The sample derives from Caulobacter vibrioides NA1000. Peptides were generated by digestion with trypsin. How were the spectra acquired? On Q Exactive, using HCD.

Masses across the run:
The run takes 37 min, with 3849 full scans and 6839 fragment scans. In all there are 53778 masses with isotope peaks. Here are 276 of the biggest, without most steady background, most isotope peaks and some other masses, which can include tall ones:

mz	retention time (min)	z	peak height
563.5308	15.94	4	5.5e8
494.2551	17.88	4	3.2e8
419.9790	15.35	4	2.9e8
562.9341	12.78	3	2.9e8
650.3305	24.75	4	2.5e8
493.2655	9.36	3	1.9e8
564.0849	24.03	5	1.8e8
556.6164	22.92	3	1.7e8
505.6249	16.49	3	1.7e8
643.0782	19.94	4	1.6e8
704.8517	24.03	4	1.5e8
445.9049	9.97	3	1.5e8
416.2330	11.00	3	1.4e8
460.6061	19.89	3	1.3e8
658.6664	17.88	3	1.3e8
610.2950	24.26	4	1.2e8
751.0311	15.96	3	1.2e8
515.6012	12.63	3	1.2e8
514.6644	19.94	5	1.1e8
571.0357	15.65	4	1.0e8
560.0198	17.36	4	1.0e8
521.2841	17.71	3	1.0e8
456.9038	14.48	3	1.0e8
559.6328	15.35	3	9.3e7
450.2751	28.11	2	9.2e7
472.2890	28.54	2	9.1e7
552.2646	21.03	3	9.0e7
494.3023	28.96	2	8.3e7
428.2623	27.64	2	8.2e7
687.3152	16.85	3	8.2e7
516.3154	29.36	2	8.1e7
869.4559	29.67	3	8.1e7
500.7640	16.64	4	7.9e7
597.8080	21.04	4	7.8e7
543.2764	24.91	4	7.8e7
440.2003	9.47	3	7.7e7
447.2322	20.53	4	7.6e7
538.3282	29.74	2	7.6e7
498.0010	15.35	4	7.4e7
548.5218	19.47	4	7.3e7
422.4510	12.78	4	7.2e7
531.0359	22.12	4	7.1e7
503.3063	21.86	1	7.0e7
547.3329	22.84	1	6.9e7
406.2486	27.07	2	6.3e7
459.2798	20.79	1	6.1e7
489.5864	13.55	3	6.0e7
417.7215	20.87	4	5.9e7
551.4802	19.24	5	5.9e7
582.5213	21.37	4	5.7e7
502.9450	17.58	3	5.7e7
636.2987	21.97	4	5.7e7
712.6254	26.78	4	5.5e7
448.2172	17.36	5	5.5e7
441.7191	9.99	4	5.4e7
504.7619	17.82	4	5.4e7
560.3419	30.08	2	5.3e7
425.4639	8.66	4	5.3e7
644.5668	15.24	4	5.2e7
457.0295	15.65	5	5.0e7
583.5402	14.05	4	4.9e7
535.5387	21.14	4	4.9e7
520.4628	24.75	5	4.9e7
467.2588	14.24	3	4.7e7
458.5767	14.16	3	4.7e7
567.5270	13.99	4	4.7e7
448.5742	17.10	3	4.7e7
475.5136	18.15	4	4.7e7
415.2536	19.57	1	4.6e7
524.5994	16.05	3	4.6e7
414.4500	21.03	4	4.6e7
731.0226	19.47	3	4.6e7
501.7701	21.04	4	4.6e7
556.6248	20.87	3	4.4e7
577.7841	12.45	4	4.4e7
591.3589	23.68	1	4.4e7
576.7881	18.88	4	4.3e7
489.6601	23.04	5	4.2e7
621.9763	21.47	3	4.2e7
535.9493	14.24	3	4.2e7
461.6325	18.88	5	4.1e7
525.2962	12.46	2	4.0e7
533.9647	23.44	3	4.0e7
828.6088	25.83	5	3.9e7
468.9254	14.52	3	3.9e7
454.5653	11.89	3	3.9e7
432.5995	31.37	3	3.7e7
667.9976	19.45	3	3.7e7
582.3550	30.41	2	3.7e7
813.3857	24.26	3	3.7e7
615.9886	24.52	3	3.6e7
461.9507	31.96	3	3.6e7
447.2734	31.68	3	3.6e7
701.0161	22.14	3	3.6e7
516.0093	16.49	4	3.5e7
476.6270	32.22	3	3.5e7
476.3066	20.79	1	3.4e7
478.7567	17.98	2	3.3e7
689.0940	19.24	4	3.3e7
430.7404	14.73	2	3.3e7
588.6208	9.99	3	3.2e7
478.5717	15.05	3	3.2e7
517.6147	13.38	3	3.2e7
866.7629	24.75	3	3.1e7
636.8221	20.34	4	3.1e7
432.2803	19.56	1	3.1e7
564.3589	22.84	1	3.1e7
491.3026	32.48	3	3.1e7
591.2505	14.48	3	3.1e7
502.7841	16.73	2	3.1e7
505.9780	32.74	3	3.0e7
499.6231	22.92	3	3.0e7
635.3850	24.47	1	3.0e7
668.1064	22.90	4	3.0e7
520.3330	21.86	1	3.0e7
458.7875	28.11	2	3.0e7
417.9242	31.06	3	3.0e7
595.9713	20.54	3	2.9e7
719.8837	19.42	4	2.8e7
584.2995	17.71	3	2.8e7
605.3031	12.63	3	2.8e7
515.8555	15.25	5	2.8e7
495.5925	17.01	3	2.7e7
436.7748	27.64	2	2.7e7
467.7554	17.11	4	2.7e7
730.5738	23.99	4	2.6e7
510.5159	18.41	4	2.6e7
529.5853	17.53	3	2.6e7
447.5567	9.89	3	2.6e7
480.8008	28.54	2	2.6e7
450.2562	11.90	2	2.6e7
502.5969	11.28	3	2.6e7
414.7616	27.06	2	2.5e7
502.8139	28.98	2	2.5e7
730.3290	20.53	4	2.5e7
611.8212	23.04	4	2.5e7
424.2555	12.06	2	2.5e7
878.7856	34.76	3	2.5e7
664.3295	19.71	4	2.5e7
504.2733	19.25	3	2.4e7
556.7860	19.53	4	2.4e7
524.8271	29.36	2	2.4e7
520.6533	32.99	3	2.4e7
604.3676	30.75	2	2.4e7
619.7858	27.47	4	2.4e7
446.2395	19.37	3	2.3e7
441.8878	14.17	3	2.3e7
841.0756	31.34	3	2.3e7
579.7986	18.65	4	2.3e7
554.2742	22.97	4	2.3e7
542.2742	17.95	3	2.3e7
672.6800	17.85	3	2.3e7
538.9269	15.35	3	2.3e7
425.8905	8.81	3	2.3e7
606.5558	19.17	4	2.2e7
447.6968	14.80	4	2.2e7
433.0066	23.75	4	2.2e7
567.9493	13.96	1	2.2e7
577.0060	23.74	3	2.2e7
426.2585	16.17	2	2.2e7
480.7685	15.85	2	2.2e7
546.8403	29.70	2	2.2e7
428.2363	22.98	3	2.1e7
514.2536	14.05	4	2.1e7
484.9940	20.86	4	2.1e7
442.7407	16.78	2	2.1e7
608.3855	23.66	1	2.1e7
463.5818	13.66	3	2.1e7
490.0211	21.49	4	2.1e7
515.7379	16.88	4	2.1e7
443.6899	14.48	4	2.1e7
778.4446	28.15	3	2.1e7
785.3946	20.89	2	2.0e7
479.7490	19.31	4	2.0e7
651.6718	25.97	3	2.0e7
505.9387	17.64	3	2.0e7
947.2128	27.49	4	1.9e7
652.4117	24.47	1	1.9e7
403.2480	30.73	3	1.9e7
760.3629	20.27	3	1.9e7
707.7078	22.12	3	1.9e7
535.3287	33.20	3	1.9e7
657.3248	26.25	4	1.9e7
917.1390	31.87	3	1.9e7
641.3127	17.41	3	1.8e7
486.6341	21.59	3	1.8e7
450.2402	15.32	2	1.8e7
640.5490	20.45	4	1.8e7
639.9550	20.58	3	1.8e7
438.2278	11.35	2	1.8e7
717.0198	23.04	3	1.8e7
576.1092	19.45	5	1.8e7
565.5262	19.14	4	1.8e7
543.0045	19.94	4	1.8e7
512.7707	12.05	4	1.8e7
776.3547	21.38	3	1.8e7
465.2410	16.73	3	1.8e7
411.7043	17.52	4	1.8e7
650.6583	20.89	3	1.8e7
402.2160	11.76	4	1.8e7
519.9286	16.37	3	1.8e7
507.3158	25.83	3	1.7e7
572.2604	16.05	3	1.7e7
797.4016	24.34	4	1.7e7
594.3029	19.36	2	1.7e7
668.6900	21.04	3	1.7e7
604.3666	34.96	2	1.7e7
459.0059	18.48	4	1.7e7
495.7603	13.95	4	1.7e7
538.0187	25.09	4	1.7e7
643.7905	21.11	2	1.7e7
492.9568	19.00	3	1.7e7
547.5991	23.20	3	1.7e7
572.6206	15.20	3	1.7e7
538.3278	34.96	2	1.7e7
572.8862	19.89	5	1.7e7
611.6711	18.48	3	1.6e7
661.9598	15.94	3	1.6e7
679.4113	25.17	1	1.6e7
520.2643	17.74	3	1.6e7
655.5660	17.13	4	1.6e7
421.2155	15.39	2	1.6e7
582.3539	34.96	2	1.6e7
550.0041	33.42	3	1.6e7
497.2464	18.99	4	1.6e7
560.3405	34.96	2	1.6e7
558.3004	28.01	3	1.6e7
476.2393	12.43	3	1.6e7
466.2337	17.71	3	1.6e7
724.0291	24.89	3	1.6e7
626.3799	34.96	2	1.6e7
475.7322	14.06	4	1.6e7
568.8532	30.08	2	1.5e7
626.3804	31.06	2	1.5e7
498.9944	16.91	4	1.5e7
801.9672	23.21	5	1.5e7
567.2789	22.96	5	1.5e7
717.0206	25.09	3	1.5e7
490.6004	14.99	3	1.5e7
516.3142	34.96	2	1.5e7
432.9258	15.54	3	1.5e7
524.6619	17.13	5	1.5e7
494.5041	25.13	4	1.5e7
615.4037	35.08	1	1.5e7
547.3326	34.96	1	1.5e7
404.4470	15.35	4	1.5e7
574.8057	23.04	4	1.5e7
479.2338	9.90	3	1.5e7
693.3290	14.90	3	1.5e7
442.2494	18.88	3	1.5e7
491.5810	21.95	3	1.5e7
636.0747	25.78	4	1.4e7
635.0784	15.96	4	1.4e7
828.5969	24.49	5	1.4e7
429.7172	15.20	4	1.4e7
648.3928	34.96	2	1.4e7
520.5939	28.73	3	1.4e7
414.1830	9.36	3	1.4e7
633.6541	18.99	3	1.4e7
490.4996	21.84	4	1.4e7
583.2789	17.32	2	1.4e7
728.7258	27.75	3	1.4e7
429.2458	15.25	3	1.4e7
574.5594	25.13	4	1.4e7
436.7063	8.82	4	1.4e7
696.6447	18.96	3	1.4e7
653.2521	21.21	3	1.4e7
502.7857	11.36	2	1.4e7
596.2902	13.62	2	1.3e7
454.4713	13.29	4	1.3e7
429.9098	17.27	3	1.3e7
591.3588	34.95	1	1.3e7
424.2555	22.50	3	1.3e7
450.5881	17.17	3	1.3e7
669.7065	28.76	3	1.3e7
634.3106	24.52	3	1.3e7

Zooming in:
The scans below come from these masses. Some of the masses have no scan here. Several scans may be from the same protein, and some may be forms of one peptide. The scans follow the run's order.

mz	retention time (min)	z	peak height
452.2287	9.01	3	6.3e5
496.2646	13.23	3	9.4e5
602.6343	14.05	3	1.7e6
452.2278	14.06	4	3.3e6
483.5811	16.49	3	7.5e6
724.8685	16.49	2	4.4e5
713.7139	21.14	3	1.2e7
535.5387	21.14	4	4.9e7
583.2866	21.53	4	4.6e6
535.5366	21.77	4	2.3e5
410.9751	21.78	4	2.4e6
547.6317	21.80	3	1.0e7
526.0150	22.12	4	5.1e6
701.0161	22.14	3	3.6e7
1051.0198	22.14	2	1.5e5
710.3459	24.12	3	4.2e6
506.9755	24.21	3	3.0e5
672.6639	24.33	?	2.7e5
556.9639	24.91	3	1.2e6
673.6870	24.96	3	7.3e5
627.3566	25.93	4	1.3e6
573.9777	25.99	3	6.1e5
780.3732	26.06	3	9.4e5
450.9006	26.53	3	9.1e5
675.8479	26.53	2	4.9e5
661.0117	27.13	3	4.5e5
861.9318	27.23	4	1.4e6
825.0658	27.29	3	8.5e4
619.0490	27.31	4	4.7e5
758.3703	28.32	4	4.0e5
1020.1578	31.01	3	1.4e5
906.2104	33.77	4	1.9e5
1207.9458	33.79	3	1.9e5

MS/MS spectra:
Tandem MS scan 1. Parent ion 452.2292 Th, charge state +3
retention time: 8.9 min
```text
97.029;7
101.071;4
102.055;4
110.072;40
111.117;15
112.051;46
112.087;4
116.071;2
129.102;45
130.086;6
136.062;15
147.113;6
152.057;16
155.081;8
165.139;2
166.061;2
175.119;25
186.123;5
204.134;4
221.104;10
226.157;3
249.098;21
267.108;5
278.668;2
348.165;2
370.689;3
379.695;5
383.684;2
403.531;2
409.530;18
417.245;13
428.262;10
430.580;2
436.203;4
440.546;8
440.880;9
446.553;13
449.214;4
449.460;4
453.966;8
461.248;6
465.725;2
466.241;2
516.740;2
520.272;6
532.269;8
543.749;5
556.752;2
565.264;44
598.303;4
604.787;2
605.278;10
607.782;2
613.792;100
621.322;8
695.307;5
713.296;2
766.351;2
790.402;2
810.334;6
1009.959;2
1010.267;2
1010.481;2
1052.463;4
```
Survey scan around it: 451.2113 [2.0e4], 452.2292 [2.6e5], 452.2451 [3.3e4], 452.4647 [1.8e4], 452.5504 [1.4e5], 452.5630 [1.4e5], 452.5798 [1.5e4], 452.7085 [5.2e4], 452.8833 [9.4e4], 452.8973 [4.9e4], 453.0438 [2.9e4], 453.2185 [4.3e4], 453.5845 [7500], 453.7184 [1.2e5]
Identified fragments: 102.055 is immonium E, 112.087 is immonium R-NH3, 175.119 is y1, 226.157 is b2, 409.530 is y10+++, 417.245 is y3, 446.553 is p-NH3+++, 466.241 is int. PPRD, 516.740 is y8++, 532.269 is y4, 556.752 is y9-NH3++, 565.264 is y9++, 604.787 is y10-H2O++, 605.278 is y10-NH3++, 613.792 is y10++, 695.307 is int. PPRDND
Leading candidate: KPPRDNDDIER - 0.99
From: histidine kinase (CCNA_03171, A0A0H3CCG2)

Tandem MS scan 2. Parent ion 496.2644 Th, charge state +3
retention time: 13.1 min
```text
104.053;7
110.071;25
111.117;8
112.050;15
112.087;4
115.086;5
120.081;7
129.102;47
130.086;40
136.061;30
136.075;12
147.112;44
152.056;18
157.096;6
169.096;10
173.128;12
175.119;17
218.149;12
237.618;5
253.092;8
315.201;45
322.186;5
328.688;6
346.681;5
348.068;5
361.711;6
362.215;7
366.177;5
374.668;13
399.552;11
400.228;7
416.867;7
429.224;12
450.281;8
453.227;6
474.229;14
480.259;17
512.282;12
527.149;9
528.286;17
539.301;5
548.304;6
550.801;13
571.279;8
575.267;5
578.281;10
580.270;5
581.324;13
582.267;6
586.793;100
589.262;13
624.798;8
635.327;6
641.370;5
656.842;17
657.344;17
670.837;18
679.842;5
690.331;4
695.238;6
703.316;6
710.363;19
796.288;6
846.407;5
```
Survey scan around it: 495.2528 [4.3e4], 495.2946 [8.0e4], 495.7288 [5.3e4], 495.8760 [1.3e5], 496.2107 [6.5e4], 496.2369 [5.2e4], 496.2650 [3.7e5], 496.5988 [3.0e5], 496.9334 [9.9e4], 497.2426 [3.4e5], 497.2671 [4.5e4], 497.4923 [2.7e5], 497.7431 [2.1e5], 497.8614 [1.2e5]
Identified fragments: 104.053 is immonium M, 112.087 is immonium R-NH3, 129.102 is y1-H2O, 130.086 is y1-NH3, 147.112 is y1, 169.096 is int. PA, 218.149 is y2, 315.201 is y3, 400.228 is b4, 528.286 is b5, 571.279 is y10-NH3++, 578.281 is b10-NH3++, 586.793 is b10++, 641.370 is b6, 670.837 is b12++, 846.407 is y7
Leading candidate: RATAQLMERDPAK - 0.99
From: Transcription elongation factor GreB (greB, A0A0H3C8P2)

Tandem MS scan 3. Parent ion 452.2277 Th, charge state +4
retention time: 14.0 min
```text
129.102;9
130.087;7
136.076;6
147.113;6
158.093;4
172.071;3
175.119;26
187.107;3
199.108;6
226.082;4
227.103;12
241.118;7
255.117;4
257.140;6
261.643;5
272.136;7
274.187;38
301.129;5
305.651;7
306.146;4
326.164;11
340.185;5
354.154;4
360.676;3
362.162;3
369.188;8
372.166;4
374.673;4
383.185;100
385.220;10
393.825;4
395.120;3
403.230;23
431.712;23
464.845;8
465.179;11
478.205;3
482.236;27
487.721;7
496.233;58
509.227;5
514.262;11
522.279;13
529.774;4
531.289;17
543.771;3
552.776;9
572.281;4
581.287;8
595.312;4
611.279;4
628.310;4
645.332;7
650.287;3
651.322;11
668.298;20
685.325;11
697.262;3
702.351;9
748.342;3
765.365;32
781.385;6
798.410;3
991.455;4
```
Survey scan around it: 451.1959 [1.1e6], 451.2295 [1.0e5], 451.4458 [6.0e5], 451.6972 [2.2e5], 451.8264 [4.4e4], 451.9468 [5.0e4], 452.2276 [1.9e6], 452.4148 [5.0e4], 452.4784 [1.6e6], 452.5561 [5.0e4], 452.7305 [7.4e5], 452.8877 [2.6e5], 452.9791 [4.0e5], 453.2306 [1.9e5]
Identified fragments: 158.093 is y1-NH3, 172.071 is int. GN, 175.119 is y1, 199.108 is int. PE-CO, 227.103 is int. PE, 257.140 is y4-H2O++, 261.643 is b4++, 272.136 is b2, 274.187 is y2, 326.164 is b5++, 340.185 is int. PEL, 374.673 is b6-NH3++, 383.185 is b6++, 385.220 is b3, 403.230 is y3, 431.712 is b7++, 478.205 is int. HENP, 487.721 is b8-NH3++, 496.233 is b8++, 514.262 is y4-NH3, 522.279 is b4, 531.289 is y4, 543.771 is b9-H2O++, 552.776 is b9++, 572.281 is b10-H2O++, 581.287 is b10++, 628.310 is y5-NH3, 645.332 is y5, 651.322 is b5, 685.325 is y6-NH3, 702.351 is y6, 748.342 is b6-NH3, 765.365 is b6, 798.410 is y7-NH3, 991.455 is b8
Leading candidate: RDIHENPELGNQEVR - 0.99
From: N-acyl-L-amino acid amidohydrolase (CCNA_02540, A0A0H3C9C6)

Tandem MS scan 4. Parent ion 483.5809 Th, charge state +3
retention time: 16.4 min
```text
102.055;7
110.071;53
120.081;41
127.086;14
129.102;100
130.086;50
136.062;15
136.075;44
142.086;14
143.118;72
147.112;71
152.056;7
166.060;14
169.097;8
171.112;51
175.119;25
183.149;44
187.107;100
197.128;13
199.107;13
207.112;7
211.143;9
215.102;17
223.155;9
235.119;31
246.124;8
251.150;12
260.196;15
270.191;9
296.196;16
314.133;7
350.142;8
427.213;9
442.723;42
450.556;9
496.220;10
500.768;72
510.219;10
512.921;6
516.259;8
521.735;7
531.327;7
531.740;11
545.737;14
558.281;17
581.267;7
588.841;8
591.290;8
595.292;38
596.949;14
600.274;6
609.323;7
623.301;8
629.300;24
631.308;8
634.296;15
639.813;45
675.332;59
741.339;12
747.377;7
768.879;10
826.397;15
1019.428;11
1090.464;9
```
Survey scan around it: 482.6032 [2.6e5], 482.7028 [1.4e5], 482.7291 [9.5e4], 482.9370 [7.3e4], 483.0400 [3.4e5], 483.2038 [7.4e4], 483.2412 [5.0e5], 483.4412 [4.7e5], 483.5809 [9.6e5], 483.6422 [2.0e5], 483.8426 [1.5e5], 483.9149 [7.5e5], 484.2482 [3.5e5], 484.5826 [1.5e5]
Identified fragments: 110.071 is immonium H, 120.081 is immonium F, 129.102 is y1-H2O, 130.086 is y1-NH3, 136.075 is immonium Y, 143.118 is a2, 147.112 is y1, 171.112 is b2, 260.196 is y2, 450.556 is y12+++, 500.768 is y9++, 521.735 is b10++, 558.281 is y10++, 639.813 is y11++, 675.332 is y12++
Leading candidate: VAYDHRDAGGFIK - 0.99
From: Argininosuccinate synthase (argG, B8GXL9)

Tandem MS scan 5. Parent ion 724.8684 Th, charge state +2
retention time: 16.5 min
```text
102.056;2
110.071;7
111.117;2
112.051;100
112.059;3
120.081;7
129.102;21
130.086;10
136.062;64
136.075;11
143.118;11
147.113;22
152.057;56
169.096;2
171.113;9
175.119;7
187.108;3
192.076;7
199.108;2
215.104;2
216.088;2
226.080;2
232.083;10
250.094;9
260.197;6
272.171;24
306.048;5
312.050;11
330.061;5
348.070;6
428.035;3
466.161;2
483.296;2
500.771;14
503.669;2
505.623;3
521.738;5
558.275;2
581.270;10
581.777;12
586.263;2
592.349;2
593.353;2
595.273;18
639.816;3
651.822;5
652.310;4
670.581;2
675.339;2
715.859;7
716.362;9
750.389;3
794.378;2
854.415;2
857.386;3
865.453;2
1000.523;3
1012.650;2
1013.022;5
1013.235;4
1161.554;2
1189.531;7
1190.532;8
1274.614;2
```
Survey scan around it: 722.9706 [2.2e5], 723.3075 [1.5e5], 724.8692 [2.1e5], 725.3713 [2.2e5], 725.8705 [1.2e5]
Same neutral mass as scan 4, in a different charge state and at about the same time. The peaks in common include that scan's b2, b10++, y1, y2, y9++, y10++, y11++ and y12++.
Identified fragments: 110.071 is immonium H, 120.081 is immonium F, 129.102 is y1-H2O, 130.086 is y1-NH3, 136.075 is immonium Y, 143.118 is a2, 147.113 is y1, 171.113 is b2, 260.197 is y2, 500.771 is y9++, 521.738 is b10++, 558.275 is y10++, 586.263 is b5, 592.349 is y6, 595.273 is b11++, 639.816 is y11++, 651.822 is b12++, 675.339 is y12++, 715.859 is p-H2O++, 716.362 is p-NH3++, 857.386 is b7, 1000.523 is y9, 1189.531 is b11, 1190.532 is b11 13C
Leading candidate: VAYDHRDAGGFIK - 0.99
From: Argininosuccinate synthase (argG, B8GXL9)

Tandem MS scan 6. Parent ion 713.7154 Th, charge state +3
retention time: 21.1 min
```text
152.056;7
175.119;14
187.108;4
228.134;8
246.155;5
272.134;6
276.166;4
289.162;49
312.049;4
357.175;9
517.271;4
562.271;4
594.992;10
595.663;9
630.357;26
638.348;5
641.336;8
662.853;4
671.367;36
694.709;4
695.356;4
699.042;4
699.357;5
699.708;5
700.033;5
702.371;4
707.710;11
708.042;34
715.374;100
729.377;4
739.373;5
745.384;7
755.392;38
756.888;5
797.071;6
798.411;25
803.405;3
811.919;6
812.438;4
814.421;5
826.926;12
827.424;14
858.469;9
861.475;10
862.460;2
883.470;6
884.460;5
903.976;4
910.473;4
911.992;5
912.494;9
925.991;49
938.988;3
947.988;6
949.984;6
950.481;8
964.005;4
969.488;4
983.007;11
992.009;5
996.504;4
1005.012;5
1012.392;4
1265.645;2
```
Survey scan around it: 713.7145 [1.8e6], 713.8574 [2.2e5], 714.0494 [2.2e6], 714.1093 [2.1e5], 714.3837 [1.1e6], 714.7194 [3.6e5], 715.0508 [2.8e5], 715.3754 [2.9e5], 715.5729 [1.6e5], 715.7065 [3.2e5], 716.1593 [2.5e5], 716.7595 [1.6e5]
Identified fragments: 175.119 is y1, 228.134 is b2, 272.134 is y2-NH3, 289.162 is y2, 357.175 is b3, 517.271 is y4, 594.992 is y16+++, 630.357 is y5, 641.336 is b12++, 662.853 is y12-NH3++, 671.367 is y12++, 707.710 is p-H2O+++, 708.042 is p-NH3+++, 745.384 is y6, 755.392 is b14++, 798.411 is b7, 826.926 is y15-NH3++, 827.424 is y15-NH3++ 13C, 858.469 is y7, 861.475 is b16++, 883.470 is y16-NH3++, 925.991 is b17++, 947.988 is y17-NH3++, 983.007 is b18++, 1005.012 is y18-NH3++
Leading candidate: LNELGRDNGVGRLDLVENR - 0.99
From: Argininosuccinate synthase (argG, B8GXL9)

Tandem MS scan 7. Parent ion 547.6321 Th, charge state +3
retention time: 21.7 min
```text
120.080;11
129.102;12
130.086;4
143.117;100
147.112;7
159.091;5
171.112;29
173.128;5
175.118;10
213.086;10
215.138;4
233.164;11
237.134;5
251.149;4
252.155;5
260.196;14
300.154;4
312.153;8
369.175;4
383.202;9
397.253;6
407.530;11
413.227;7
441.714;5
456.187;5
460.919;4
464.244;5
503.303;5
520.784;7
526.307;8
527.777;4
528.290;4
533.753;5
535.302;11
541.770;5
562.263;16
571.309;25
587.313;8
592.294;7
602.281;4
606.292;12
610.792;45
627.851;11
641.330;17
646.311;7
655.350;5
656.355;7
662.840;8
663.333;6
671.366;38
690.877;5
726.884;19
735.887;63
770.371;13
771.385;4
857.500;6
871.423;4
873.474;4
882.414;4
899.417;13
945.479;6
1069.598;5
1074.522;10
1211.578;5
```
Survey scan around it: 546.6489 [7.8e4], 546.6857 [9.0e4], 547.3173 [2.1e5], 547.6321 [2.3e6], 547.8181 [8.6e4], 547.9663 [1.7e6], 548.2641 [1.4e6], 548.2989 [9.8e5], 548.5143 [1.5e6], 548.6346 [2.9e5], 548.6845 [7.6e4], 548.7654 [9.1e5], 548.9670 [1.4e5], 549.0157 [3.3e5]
Identified fragments: 129.102 is y1-H2O, 130.086 is y1-NH3, 143.117 is a2, 147.112 is y1, 171.112 is b2, 215.138 is int. IT, 251.149 is int. HL, 260.196 is y2, 300.154 is b3, 369.175 is b4-H2O, 397.253 is y3, 464.244 is y8++, 520.784 is y9++, 528.290 is y4, 571.309 is y10++, 627.851 is y11++, 656.355 is y6, 671.366 is y12++, 726.884 is y13-H2O++, 735.887 is y13++
Leading candidate: GIESITLDRGAMHLK - 0.99
From: Argininosuccinate synthase (argG, B8GXL9)
Probably co-isolated: ARANLDEEAPGWDFDATRR, charge 4, m/z 548.26; its peaks: 175.118 is y1, 413.227 is b4, 503.303 is y4, 526.307 is b5, 641.330 is b6, 770.371 is b7, 899.417 is b8

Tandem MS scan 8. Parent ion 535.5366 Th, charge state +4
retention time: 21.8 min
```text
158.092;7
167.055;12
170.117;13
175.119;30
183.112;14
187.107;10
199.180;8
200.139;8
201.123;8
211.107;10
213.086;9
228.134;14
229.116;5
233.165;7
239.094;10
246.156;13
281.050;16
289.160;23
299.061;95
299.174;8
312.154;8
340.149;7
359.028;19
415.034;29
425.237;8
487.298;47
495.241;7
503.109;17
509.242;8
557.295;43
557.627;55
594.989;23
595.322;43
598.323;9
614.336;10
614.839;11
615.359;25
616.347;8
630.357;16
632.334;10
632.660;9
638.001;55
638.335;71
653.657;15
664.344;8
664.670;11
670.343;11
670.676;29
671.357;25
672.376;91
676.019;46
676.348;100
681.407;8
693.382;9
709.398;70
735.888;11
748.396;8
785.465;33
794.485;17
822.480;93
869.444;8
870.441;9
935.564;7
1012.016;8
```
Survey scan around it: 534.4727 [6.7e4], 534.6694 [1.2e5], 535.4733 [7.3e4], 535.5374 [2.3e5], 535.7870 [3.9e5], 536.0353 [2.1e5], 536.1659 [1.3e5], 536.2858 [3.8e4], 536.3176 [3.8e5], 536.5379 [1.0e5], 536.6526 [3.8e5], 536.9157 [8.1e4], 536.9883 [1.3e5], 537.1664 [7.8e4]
Same neutral mass as scan 6, at another charge. Recurring here: scan 6's b2, y1, y2, y5, y12++ and y16+++.
Identified fragments: 158.092 is y1-NH3, 175.119 is y1, 200.139 is a2, 211.107 is b2-NH3, 228.134 is b2, 289.160 is y2, 340.149 is b3-NH3, 557.295 is y15+++, 557.627 is y15+++ 13C, 594.989 is y16+++, 595.322 is y16+++ 13C, 614.336 is y11++, 614.839 is y11++ 13C, 630.357 is y5, 632.334 is b12-H2O++, 638.001 is y17+++, 638.335 is y17+++ 13C, 671.357 is y12++, 676.019 is y18+++, 676.348 is y18+++ 13C
Leading candidate: LNELGRDNGVGRLDLVENR - 0.99
From: Argininosuccinate synthase (argG, B8GXL9)
Probably co-isolated: AAERPAIIIGQGALAR, charge 3, m/z 536.32; its peaks: 246.156 is y2, 487.298 is y5, 615.359 is y6, 672.376 is y7, 709.398 is b7, 785.465 is y8, 822.480 is b8, 935.564 is b9

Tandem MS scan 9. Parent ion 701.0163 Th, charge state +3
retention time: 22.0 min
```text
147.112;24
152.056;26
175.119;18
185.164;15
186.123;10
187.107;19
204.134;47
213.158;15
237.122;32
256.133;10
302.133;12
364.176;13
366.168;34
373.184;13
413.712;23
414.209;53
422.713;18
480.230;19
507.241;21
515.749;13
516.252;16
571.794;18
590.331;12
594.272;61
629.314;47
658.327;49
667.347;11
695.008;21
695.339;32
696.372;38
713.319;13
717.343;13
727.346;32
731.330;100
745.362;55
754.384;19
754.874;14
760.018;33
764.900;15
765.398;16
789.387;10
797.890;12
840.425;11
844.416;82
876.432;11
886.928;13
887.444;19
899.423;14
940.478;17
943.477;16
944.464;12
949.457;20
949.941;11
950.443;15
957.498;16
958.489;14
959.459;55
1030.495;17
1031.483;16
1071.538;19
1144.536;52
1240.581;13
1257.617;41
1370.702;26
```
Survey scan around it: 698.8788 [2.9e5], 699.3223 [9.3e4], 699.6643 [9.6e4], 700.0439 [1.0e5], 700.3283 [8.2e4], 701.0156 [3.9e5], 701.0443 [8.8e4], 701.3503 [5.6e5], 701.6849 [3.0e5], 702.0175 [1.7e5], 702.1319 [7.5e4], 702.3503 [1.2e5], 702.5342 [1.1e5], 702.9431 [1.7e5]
Identified fragments: 147.112 is y1, 186.123 is y2-H2O, 187.107 is y2-NH3, 204.134 is y2, 256.133 is b5++, 302.133 is int. SVD, 364.176 is b7-H2O++, 366.168 is y7++, 373.184 is b7++, 413.712 is b8-H2O++, 414.209 is b4, 422.713 is b8++, 480.230 is b9++, 507.241 is y5, 515.749 is b10++, 516.252 is b10++ 13C, 571.794 is y11++, 594.272 is y6, 629.314 is b12++, 658.327 is b6, 695.008 is p-H2O+++, 695.339 is p-NH3+++, 713.319 is y7-H2O, 727.346 is b7-H2O, 731.330 is y7, 745.362 is b7, 754.384 is b14++, 789.387 is b15-NH3++, 797.890 is b15++, 940.478 is y9-NH3, 944.464 is y18++, 949.457 is b18++, 957.498 is y9, 959.459 is b9, 1030.495 is b10, 1071.538 is y10, 1144.536 is b11, 1240.581 is b12-NH3, 1257.617 is b12, 1370.702 is b13
Leading candidate: RGEAPFSVDANLLHSSSEGK - 0.99
From: Argininosuccinate synthase (argG, B8GXL9)

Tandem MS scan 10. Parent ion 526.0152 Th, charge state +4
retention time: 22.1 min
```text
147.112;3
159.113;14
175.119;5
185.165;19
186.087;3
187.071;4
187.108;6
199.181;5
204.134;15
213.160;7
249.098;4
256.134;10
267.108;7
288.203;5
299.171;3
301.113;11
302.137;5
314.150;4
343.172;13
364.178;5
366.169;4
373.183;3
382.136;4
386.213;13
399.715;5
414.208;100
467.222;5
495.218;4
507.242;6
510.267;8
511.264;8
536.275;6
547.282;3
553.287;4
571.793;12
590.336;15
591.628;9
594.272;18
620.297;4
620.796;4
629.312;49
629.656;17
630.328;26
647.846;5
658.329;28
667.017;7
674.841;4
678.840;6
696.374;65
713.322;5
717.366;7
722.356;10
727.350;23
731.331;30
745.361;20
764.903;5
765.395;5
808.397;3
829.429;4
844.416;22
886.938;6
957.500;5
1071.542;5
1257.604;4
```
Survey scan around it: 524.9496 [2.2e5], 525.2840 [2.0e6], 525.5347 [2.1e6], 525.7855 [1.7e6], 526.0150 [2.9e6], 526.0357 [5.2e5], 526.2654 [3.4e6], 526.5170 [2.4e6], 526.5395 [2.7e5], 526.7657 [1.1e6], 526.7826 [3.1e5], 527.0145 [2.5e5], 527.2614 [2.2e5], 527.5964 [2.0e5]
The same neutral mass as scan 9, at another charge and at about the same time. Recurring here: that scan's y2, y5, y6, y7, y7++, y9, y10 and y11++.
Identified fragments: 147.112 is y1, 186.087 is int. AN, 187.071 is int. GE, 187.108 is y2-NH3, 204.134 is y2, 256.134 is b5++, 299.171 is int. ANL, 301.113 is int. DAN, 302.137 is int. SVD, 343.172 is b3, 364.178 is b7-H2O++, 366.169 is y7++, 373.183 is b7++, 386.213 is a4, 414.208 is b4, 507.242 is y5, 511.264 is b5, 536.275 is y10++, 571.793 is y11++, 594.272 is y6, 620.297 is y12-H2O++, 620.796 is b12-NH3++, 629.312 is b12++, 658.329 is b6, 678.840 is y13++, 713.322 is y7-H2O, 717.366 is a7, 722.356 is y14++, 727.350 is b7-H2O, 731.331 is y7, 745.361 is b7, 957.500 is y9, 1071.542 is y10
Leading candidate: RGEAPFSVDANLLHSSSEGK - 0.99
From: Argininosuccinate synthase (argG, B8GXL9)

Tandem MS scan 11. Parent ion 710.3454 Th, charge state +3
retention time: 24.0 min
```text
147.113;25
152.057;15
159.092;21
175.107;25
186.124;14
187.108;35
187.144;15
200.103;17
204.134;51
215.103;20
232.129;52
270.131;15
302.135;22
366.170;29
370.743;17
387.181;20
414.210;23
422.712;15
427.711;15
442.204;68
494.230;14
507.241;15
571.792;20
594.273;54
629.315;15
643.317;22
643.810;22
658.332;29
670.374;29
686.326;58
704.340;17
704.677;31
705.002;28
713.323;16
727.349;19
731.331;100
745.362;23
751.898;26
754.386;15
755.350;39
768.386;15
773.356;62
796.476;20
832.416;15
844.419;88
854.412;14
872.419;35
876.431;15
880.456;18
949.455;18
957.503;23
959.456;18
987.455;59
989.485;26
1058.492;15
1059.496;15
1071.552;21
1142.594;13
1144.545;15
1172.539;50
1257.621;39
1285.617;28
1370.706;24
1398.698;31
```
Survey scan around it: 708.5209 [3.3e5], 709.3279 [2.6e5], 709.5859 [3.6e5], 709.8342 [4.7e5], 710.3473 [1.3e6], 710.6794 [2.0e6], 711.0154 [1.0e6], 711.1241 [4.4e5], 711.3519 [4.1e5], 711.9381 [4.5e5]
Relative to scan 10, the neutral mass is about 27.98 Da heavier. Shared peaks include that scan's y2, y5, y6, y7, y7++, y9, y10 and y11++. Shifted by that mass, divided by the ion's charge: that scan's b5++ to 270.131, b6 to 686.326, b7 to 773.356, b7++ to 387.181, b12++ to 643.317.
Identified fragments: 147.113 is y1, 186.124 is y2-H2O, 187.108 is y2-NH3, 204.134 is y2, 215.103 is int. VD, 270.131 is b5++, 302.135 is int. SVD, 366.170 is y7++, 387.181 is b7++, 414.210 is a4, 422.712 is y8++, 427.711 is b8-H2O++, 442.204 is b4, 494.230 is b9++, 507.241 is y5, 571.792 is y11++, 594.273 is y6, 629.315 is y12++, 643.317 is b12++, 658.332 is a6, 686.326 is b6, 704.340 is p-H2O+++, 704.677 is p-NH3+++, 713.323 is y7-H2O, 731.331 is y7, 745.362 is a7, 755.350 is b7-H2O, 768.386 is b14++, 773.356 is b7, 844.419 is y8, 854.412 is b8-H2O, 872.419 is b8, 957.503 is y9, 959.456 is a9, 987.455 is b9, 1058.492 is b10, 1059.496 is b10 13C, 1071.552 is y10, 1142.594 is y11, 1144.545 is a11, 1172.539 is b11, 1257.621 is y12, 1285.617 is b12, 1370.706 is a13, 1398.698 is b13
Leading candidate: [Formyl]-RGEAPFSVDANLLHSSSEGK - 0.65
From: Argininosuccinate synthase (argG, B8GXL9), if the peptide is right

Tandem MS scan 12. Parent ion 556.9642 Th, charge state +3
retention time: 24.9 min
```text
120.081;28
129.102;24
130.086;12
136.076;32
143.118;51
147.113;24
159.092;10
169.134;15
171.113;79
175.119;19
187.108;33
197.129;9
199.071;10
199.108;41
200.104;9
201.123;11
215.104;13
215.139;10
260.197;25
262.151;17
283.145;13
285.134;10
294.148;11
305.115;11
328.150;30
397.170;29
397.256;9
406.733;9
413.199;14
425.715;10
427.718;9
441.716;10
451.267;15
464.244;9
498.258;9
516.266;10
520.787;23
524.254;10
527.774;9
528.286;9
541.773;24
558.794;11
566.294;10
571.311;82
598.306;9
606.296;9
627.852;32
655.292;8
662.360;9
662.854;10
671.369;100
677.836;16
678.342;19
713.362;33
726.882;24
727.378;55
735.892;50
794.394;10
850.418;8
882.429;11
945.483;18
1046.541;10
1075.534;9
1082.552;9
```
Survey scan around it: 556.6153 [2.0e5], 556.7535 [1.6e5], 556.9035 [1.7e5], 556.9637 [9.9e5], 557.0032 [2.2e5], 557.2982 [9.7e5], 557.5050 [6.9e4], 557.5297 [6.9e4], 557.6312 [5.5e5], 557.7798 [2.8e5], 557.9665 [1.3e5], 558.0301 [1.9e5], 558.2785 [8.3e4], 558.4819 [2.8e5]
Compared with scan 7, the neutral mass is about 28.00 Da heavier. The peaks in common include scan 7's y2, y3, y8++, y9++, y10++, y11++, y12++ and y13++. Shifted by that mass: scan 7's b2 to 199.108, b3 to 328.150.
Identified fragments: 129.102 is y1-H2O, 130.086 is y1-NH3, 147.113 is y1, 171.113 is a2, 197.129 is int. IT-H2O, 199.108 is b2, 201.123 is int. SI, 215.139 is int. IT, 260.197 is y2, 328.150 is b3, 397.170 is b4-H2O, 397.256 is y3, 406.733 is y7++, 464.244 is y8++, 498.258 is b9-H2O++, 520.787 is y9++, 571.311 is y10++, 627.852 is y11++, 662.360 is y12-H2O++, 662.854 is y12-NH3++, 671.369 is y12++, 726.882 is y13-H2O++, 727.378 is y13-NH3++, 735.892 is y13++
Leading candidate: [Formyl]-GIESITLDRGAMHLK - 0.85
From: Argininosuccinate synthase (argG, B8GXL9)

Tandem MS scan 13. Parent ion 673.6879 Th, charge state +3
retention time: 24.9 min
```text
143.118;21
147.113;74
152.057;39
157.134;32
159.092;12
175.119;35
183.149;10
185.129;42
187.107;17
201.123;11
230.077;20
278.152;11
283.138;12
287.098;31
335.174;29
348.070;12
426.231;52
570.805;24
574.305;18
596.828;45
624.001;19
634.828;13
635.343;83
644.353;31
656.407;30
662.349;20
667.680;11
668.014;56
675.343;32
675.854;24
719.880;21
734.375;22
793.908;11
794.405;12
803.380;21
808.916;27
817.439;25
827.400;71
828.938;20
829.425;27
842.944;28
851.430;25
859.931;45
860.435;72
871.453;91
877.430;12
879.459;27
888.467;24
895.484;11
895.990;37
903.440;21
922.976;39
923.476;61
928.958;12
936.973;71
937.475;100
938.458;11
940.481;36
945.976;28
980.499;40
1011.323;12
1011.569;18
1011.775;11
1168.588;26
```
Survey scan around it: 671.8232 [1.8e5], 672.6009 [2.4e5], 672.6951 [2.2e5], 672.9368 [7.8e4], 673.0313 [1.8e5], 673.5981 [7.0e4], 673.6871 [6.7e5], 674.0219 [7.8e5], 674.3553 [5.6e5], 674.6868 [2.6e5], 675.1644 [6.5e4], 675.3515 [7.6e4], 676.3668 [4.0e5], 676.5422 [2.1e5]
Identified fragments: 147.113 is y1, 230.077 is b2, 278.152 is y2, 287.098 is b3, 335.174 is y3, 426.231 is y7++, 596.828 is y10++, 635.343 is y17+++, 667.680 is p-H2O+++, 668.014 is p-NH3+++, 719.880 is b13++, 817.439 is y14++, 827.400 is b8, 842.944 is b15++, 871.453 is b16++, 895.484 is y16++, 936.973 is b17++, 937.475 is b17++ 13C, 940.481 is b9, 980.499 is y8, 1168.588 is b11
Leading candidate: DNGVGRLDLVENRFVGMK - 0.99
From: Argininosuccinate synthase (argG, B8GXL9)

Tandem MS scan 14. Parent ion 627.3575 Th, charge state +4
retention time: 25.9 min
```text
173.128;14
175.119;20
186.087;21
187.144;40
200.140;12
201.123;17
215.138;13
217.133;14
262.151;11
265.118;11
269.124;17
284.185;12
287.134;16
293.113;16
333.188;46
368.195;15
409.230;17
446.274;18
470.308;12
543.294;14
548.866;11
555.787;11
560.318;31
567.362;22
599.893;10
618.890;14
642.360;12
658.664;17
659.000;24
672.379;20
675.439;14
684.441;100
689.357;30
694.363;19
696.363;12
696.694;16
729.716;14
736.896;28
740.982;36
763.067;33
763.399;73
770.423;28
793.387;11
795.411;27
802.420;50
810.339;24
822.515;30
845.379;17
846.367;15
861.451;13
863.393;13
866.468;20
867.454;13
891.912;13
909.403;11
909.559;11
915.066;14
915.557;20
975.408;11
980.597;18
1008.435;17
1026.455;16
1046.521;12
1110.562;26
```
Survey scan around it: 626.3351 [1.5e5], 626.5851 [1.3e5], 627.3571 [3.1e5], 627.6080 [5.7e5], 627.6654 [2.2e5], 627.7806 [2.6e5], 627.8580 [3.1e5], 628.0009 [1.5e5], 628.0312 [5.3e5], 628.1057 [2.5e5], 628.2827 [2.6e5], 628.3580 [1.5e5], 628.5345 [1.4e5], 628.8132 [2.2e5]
Identified fragments: 186.087 is b2, 269.124 is b3-H2O, 287.134 is b3, 368.195 is b4-H2O, 548.866 is y10++, 618.890 is y12-H2O++, 675.439 is y13-H2O++, 684.441 is y13++, 740.982 is y14++, 822.515 is y15++, 845.379 is b8-H2O, 846.367 is b8-NH3, 863.393 is b8, 915.066 is y17++, 1008.435 is b9-H2O, 1026.455 is b9
Leading candidate: ANTVYEGQYLLGTSIARPLIAKK - 0.90
From: Argininosuccinate synthase (argG, B8GXL9)

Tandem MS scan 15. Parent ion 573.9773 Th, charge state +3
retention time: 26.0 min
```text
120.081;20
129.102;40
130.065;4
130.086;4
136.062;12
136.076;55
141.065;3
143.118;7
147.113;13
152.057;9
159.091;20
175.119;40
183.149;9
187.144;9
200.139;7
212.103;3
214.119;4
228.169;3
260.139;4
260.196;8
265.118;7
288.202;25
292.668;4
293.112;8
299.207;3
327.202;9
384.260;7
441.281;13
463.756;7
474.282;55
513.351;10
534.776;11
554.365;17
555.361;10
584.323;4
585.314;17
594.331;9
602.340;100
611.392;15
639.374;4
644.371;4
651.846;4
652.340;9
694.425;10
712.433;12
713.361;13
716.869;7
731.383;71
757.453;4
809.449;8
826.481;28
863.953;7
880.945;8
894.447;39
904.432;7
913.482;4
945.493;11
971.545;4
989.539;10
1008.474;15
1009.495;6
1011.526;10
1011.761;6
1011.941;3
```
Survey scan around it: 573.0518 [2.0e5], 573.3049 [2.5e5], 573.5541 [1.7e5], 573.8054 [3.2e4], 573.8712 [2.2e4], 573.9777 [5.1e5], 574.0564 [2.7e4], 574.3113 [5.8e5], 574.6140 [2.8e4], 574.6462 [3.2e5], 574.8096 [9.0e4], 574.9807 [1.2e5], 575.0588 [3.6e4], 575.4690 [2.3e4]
Identified fragments: 136.076 is immonium Y, 159.091 is immonium W, 175.119 is y1, 214.119 is int. GVG, 228.169 is b2, 265.118 is int. YE-CO, 288.202 is y2, 293.112 is int. YE, 327.202 is int. GVGL, 384.260 is b4, 441.281 is b5, 474.282 is y3, 554.365 is b6, 585.314 is y4-NH3, 602.340 is y4, 611.392 is b7, 694.425 is b8-H2O, 712.433 is b8, 716.869 is b13++, 731.383 is y5, 809.449 is b9-NH3, 826.481 is b9, 894.447 is y6, 989.539 is b10
Leading candidate: KVGVGLGTNYEQWLR - 0.99
From: Cystine-binding protein (CCNA_01508, A0A0H3C890)

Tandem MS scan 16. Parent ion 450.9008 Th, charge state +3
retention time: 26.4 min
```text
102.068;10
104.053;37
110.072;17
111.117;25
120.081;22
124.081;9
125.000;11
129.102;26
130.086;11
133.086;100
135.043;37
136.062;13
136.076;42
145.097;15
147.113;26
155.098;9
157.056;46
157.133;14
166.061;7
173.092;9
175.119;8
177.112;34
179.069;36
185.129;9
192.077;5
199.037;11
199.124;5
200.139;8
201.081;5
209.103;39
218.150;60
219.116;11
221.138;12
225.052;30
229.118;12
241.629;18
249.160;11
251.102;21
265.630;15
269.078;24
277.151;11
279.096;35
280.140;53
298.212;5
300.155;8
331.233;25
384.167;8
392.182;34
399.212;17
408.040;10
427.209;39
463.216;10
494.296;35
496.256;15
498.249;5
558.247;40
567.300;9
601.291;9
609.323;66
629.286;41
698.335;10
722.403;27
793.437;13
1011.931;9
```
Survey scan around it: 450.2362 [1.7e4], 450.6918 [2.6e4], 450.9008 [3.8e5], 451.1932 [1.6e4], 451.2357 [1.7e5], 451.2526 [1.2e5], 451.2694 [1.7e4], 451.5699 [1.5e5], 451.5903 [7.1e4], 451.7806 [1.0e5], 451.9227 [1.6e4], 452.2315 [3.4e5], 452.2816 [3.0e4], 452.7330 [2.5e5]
Identified fragments: 104.053 is immonium M, 110.072 is immonium H, 120.081 is immonium F, 129.102 is y1-H2O, 130.086 is y1-NH3, 136.076 is immonium Y, 147.113 is y1, 157.133 is int. AL-CO, 185.129 is int. AL, 200.139 is y2-H2O, 209.103 is b2, 218.150 is y2, 229.118 is int. LD, 251.102 is int. DY-CO, 279.096 is int. DY, 280.140 is b3, 300.155 is int. ALD, 331.233 is y3, 392.182 is int. LDY, 399.212 is a4, 427.209 is b4, 463.216 is int. ALDY, 494.296 is y4, 558.247 is b5, 601.291 is a6, 609.323 is y5, 629.286 is b6, 722.403 is y6, 793.437 is y7
Leading candidate: AHAFMALDYLAK - 0.99
From: N-acyl-L-amino acid amidohydrolase (CCNA_02540, A0A0H3C9C6)

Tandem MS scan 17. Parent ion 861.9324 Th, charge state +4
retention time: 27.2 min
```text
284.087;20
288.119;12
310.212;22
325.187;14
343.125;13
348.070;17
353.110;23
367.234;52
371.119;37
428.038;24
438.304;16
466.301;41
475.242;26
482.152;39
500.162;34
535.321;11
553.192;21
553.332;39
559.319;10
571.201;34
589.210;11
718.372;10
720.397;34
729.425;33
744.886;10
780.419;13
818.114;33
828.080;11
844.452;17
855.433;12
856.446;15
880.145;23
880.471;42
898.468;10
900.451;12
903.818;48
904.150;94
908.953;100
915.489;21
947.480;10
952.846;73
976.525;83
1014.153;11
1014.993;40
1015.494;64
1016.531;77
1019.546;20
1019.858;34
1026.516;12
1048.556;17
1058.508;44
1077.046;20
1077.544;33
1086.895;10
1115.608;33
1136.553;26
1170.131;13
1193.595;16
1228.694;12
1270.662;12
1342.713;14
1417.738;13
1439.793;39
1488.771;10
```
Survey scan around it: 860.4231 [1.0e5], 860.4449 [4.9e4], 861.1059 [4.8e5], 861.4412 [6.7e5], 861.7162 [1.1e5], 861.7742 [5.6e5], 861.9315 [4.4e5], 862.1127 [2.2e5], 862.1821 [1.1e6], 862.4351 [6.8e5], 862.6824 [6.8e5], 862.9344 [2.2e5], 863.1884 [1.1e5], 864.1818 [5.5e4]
Identified fragments: 284.087 is b3-H2O, 288.119 is int. SEA, 325.187 is int. PNL, 371.119 is b4-H2O, 500.162 is b5-H2O, 559.319 is y5, 571.201 is b6-H2O, 589.210 is b6, 720.397 is y14++, 729.425 is y7, 780.419 is y22+++, 818.114 is y23+++, 844.452 is y8, 856.446 is y24+++, 880.145 is y25+++, 898.468 is y9-NH3, 903.818 is y26+++, 904.150 is y26+++ 13C, 915.489 is y9, 952.846 is y27+++, 976.525 is y28+++, 1016.531 is y10, 1019.546 is y29+++, 1048.556 is y30+++, 1086.895 is y31+++, 1115.608 is y11, 1170.131 is y22++, 1228.694 is y12, 1342.713 is y13, 1439.793 is y14
Leading candidate: EGDSEAFAADLPDRPISPHPNLVTADGLAAIER - 0.99
From: Transcription elongation factor GreB (greB, A0A0H3C8P2)

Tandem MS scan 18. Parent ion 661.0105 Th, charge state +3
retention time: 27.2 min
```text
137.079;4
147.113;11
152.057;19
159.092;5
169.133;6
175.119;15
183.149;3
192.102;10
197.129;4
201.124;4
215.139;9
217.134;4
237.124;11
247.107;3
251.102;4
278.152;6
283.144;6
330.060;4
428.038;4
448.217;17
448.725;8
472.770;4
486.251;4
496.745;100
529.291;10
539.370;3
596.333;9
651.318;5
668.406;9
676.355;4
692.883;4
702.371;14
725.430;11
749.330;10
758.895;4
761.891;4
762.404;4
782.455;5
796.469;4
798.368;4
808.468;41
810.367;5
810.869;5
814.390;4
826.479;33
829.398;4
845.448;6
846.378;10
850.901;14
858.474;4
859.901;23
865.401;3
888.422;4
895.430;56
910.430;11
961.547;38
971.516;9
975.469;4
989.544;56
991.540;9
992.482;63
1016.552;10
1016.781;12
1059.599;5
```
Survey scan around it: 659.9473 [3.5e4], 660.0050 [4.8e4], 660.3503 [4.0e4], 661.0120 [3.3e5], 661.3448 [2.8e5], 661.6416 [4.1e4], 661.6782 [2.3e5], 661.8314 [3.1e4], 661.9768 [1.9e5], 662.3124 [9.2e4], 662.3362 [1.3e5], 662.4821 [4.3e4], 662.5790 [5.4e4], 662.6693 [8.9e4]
Identified fragments: 147.113 is y1, 448.217 is y7++, 496.745 is y8++, 539.370 is b5, 651.318 is y5, 668.406 is b6, 725.430 is b7, 749.330 is int. PFNFQD, 798.368 is y6, 808.468 is b8-H2O, 826.479 is b8, 895.430 is y7, 961.547 is a9, 971.516 is b9-H2O, 975.469 is y8-NH3, 989.544 is b9, 992.482 is y8
Leading candidate: LRVGLEGTYPPFNFQDK - 0.99
From: Cystine-binding protein (CCNA_01508, A0A0H3C890)

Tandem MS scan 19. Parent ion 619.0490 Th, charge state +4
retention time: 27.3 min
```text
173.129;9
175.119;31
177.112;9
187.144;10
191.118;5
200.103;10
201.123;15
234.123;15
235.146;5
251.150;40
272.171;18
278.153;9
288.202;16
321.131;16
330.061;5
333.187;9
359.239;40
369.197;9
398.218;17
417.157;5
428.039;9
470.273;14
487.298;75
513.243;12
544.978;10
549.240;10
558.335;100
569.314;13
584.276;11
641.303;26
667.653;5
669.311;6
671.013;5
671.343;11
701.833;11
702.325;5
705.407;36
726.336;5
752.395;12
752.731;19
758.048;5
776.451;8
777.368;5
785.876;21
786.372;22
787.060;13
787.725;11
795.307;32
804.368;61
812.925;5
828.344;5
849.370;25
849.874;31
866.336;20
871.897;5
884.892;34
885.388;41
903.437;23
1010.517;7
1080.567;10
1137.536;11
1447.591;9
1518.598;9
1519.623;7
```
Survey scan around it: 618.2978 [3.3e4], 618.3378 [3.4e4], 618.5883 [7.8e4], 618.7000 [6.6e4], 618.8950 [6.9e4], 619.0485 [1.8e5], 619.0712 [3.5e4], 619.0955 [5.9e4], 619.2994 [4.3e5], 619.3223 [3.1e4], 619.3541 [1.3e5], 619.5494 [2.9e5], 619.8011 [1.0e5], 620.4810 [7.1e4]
Identified fragments: 175.119 is y1, 200.103 is int. AQ, 251.150 is b2, 288.202 is y2, 359.239 is y3, 398.218 is b3, 470.273 is y4-NH3, 487.298 is y4, 513.243 is b4, 549.240 is int. PAHQD, 558.335 is y5, 584.276 is b5, 641.303 is b6, 701.833 is y12++, 705.407 is y6, 726.336 is b13++, 776.451 is y7, 777.368 is y14-NH3++, 785.876 is y14++, 786.372 is y14++ 13C, 804.368 is b7, 849.370 is b15++, 849.874 is b15++ 13C, 884.892 is b16++, 885.388 is b16++ 13C, 903.437 is b8, 1137.536 is y10
Leading candidate: IHFDAGYVPAHQDMDAFAQALR - 0.99
From: 2-polyprenylphenol 6-hydroxylase accessory protein UbiB (ubiB, A0A0H3CCL8)

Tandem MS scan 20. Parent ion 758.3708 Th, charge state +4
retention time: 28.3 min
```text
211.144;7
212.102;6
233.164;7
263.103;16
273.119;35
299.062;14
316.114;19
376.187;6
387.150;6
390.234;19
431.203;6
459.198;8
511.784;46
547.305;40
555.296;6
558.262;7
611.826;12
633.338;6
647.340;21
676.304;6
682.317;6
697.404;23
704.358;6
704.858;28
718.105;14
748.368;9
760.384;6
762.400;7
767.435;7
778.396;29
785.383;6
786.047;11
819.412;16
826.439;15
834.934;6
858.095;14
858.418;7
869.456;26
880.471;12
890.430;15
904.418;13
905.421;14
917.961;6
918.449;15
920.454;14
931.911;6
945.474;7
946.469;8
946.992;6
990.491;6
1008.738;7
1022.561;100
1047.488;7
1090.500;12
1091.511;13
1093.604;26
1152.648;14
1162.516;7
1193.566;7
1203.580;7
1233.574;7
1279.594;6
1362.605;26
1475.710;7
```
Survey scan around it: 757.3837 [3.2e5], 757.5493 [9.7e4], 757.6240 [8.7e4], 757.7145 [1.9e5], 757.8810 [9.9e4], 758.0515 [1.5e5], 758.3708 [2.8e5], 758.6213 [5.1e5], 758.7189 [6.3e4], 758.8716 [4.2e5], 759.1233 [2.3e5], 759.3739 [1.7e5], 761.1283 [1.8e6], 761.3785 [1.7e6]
Identified fragments: 263.103 is int. FD, 273.119 is b3, 316.114 is int. DAE, 376.187 is int. LFD, 387.150 is int. DAEA, 390.234 is y4, 431.203 is a4, 459.198 is b4, 511.784 is y10++, 547.305 is y11++, 558.262 is b5, 611.826 is y12++, 633.338 is int. PVEHAV, 647.340 is y13++, 697.404 is y7, 704.858 is y14++, 778.396 is y15++, 826.439 is y8, 834.934 is y16++, 858.095 is y24+++, 990.491 is b8, 1022.561 is y10, 1047.488 is b9, 1093.604 is y11, 1162.516 is b10, 1233.574 is b11, 1362.605 is b12, 1475.710 is b13
Leading candidate: SGQWVERFGDAELFDAEAPVEHAVSVGK - 0.99
From: DUF2849 domain-containing protein (CCNA_01176, A0A0H3C8U1)

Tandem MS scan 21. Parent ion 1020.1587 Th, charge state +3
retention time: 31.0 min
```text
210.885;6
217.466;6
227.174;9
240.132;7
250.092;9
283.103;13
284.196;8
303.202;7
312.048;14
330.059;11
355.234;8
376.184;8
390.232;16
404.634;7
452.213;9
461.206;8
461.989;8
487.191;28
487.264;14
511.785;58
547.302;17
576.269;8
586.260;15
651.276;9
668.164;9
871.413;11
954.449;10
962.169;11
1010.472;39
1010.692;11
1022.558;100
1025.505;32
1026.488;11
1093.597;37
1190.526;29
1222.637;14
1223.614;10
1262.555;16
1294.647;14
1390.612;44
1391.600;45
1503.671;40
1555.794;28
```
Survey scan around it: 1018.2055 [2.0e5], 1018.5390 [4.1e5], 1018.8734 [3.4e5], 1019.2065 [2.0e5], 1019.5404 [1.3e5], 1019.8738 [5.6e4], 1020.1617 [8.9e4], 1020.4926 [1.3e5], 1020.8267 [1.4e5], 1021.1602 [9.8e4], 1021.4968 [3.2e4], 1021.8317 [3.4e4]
Identified fragments: 283.103 is b3-H2O, 303.202 is y3, 376.184 is int. LFD, 390.232 is y4, 487.191 is b4, 511.785 is y10++, 547.302 is y11++, 586.260 is b5, 871.413 is b7, 1022.558 is y10, 1093.597 is y11, 1190.526 is b10, 1222.637 is y12, 1390.612 is b12, 1503.671 is b13, 1555.794 is y15
Leading candidate: [Formyl]-SGQWVERFGDAELFDAEAPVEHAVSVGK - 0.35
From: DUF2849 domain-containing protein (CCNA_01176, A0A0H3C8U1), if the peptide is right

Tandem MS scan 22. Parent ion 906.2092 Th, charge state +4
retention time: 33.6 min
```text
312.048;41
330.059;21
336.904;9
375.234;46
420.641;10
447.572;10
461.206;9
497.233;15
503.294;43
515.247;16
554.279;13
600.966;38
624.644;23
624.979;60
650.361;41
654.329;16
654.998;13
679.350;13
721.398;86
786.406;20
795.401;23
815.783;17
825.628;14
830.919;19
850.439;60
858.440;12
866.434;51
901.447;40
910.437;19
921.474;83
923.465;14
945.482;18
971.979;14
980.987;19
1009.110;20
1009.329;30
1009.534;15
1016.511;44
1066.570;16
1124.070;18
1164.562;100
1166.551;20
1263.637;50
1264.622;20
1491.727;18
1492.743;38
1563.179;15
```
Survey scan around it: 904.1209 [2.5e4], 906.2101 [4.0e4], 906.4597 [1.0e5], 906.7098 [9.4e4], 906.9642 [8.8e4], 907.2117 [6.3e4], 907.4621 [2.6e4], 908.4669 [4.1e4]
Identified fragments: 375.234 is y3, 497.233 is b6-H2O, 503.294 is y4, 515.247 is b6, 650.361 is y5, 721.398 is y6, 795.401 is b17++, 830.919 is b18++, 850.439 is y7, 858.440 is y16-NH3++, 866.434 is b19++, 901.447 is b20-NH3++, 921.474 is y8, 945.482 is b21++, 971.979 is b22-H2O++, 980.987 is b22++, 1016.511 is b23++, 1164.562 is y10, 1263.637 is y11, 1491.727 is y13
Leading candidate: LTGGGEPPRPPETAASAAASAAAVDLVDQAEAFQSLR - 0.90
From: Magnesium and cobalt efflux protein CorC (corC, A0A0H3C4D4)

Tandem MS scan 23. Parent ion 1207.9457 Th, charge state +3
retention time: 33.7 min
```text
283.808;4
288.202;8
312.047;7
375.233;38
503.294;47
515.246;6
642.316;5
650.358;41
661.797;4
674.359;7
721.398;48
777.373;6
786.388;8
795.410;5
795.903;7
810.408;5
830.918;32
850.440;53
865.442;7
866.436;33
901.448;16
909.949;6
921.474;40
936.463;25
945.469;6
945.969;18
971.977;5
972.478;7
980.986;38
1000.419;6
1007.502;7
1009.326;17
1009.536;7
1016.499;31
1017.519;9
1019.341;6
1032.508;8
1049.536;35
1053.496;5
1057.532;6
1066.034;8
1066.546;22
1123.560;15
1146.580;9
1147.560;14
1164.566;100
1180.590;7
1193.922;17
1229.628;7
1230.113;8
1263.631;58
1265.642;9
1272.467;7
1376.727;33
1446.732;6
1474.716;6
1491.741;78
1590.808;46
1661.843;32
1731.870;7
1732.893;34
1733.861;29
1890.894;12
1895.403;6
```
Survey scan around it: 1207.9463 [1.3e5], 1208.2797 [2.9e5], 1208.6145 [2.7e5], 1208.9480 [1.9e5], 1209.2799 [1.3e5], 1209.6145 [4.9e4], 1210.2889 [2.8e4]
Same neutral mass as scan 22, in a different charge state and at about the same time. The peaks in common include scan 22's y4, y5, y6, y7, y8, y10, y11 and y13.
Identified fragments: 288.202 is y2, 375.233 is y3, 503.294 is y4, 515.246 is b6, 650.358 is y5, 674.359 is int. PPRPPE, 721.398 is y6, 786.388 is b17-H2O++, 795.410 is b17++, 795.903 is y14++, 830.918 is b18++, 850.440 is y7, 865.442 is b9, 866.436 is b19++, 901.448 is b20-NH3++, 909.949 is b20++, 921.474 is y8, 936.463 is b21-H2O++, 945.469 is b21++, 945.969 is y18++, 971.977 is b22-H2O++, 972.478 is b22-NH3++, 980.986 is b22++, 1007.502 is b23-H2O++, 1016.499 is b23++, 1032.508 is y9-NH3, 1049.536 is y9, 1057.532 is b24-NH3++, 1066.034 is b24++, 1123.560 is b25++, 1164.566 is y10, 1229.628 is b27++, 1263.631 is y11, 1376.727 is y12, 1474.716 is y13-NH3, 1491.741 is y13, 1590.808 is y14, 1661.843 is y15, 1731.870 is b19, 1732.893 is y16
Leading candidate: LTGGGEPPRPPETAASAAASAAAVDLVDQAEAFQSLR - 0.99
From: Magnesium and cobalt efflux protein CorC (corC, A0A0H3C4D4)

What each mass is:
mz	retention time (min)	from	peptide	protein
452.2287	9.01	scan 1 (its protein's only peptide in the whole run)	KPPRDNDDIER	histidine kinase (A0A0H3CCG2) (rests on one peptide)
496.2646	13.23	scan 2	RATAQLMERDPAK	greB
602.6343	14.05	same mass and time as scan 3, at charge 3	RDIHENPELGNQEVR	N-acyl-L-amino acid amidohydrolase (A0A0H3C9C6)
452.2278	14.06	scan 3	RDIHENPELGNQEVR	N-acyl-L-amino acid amidohydrolase (A0A0H3C9C6)
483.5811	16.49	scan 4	VAYDHRDAGGFIK	argG
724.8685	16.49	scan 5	VAYDHRDAGGFIK	argG
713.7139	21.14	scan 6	LNELGRDNGVGRLDLVENR	argG
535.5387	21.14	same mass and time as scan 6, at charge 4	LNELGRDNGVGRLDLVENR	argG
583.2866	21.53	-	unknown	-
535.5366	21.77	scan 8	LNELGRDNGVGRLDLVENR	argG
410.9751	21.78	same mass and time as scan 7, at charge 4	GIESITLDRGAMHLK	argG
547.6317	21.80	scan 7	GIESITLDRGAMHLK	argG
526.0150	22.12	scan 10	RGEAPFSVDANLLHSSSEGK	argG
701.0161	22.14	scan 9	RGEAPFSVDANLLHSSSEGK	argG
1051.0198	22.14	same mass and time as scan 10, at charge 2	RGEAPFSVDANLLHSSSEGK	argG
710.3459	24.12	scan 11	[Formyl]-RGEAPFSVDANLLHSSSEGK (uncertain)	argG, if the peptide is right
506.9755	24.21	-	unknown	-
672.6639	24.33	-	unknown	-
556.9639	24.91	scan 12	[Formyl]-GIESITLDRGAMHLK	argG
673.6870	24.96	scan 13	DNGVGRLDLVENRFVGMK	argG
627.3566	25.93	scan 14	ANTVYEGQYLLGTSIARPLIAKK	argG
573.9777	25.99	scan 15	KVGVGLGTNYEQWLR	Cystine-binding protein (A0A0H3C890)
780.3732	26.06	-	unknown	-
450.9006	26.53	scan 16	AHAFMALDYLAK	N-acyl-L-amino acid amidohydrolase (A0A0H3C9C6)
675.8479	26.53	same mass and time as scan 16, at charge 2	AHAFMALDYLAK	N-acyl-L-amino acid amidohydrolase (A0A0H3C9C6)
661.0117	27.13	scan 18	LRVGLEGTYPPFNFQDK	Cystine-binding protein (A0A0H3C890)
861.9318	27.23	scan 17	EGDSEAFAADLPDRPISPHPNLVTADGLAAIER	greB
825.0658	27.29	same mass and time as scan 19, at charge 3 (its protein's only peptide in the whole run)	IHFDAGYVPAHQDMDAFAQALR	ubiB (rests on one peptide)
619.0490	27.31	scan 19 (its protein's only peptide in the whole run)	IHFDAGYVPAHQDMDAFAQALR	ubiB (rests on one peptide)
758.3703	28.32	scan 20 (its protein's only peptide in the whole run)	SGQWVERFGDAELFDAEAPVEHAVSVGK	DUF2849 domain-containing protein (A0A0H3C8U1) (rests on one peptide)
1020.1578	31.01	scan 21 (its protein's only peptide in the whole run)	[Formyl]-SGQWVERFGDAELFDAEAPVEHAVSVGK (only a guess)	DUF2849 domain-containing protein (A0A0H3C8U1), if the peptide is right (rests on one peptide)
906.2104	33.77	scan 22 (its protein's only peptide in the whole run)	LTGGGEPPRPPETAASAAASAAAVDLVDQAEAFQSLR	corC (rests on one peptide)
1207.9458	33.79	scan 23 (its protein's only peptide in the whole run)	LTGGGEPPRPPETAASAAASAAAVDLVDQAEAFQSLR	corC (rests on one peptide)

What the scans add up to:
- Scans 2 and 17: 2 peptides of Transcription elongation factor GreB (greB, A0A0H3C8P2). These scans cover residues 8-40 and 80-92 of its 160 residues.
- Scans 3 and 16: 2 peptides of N-acyl-L-amino acid amidohydrolase (CCNA_02540, A0A0H3C9C6). These scans cover residues 45-59 and 420-431 of its 432 residues.
- Scans 4, 5, 6, 7, 8, 9, 10, 12, 13 and 14: 6 peptides of Argininosuccinate synthase (argG, B8GXL9). These scans cover residues 84-106, 177-196, 252-275, 294-308 and 380-392 of its 408 residues. Scan 11 may belong here too.
- Scans 15 and 18: 2 peptides of Cystine-binding protein (CCNA_01508, A0A0H3C890). These scans cover residues 41-57 and 148-162 of its 261 residues.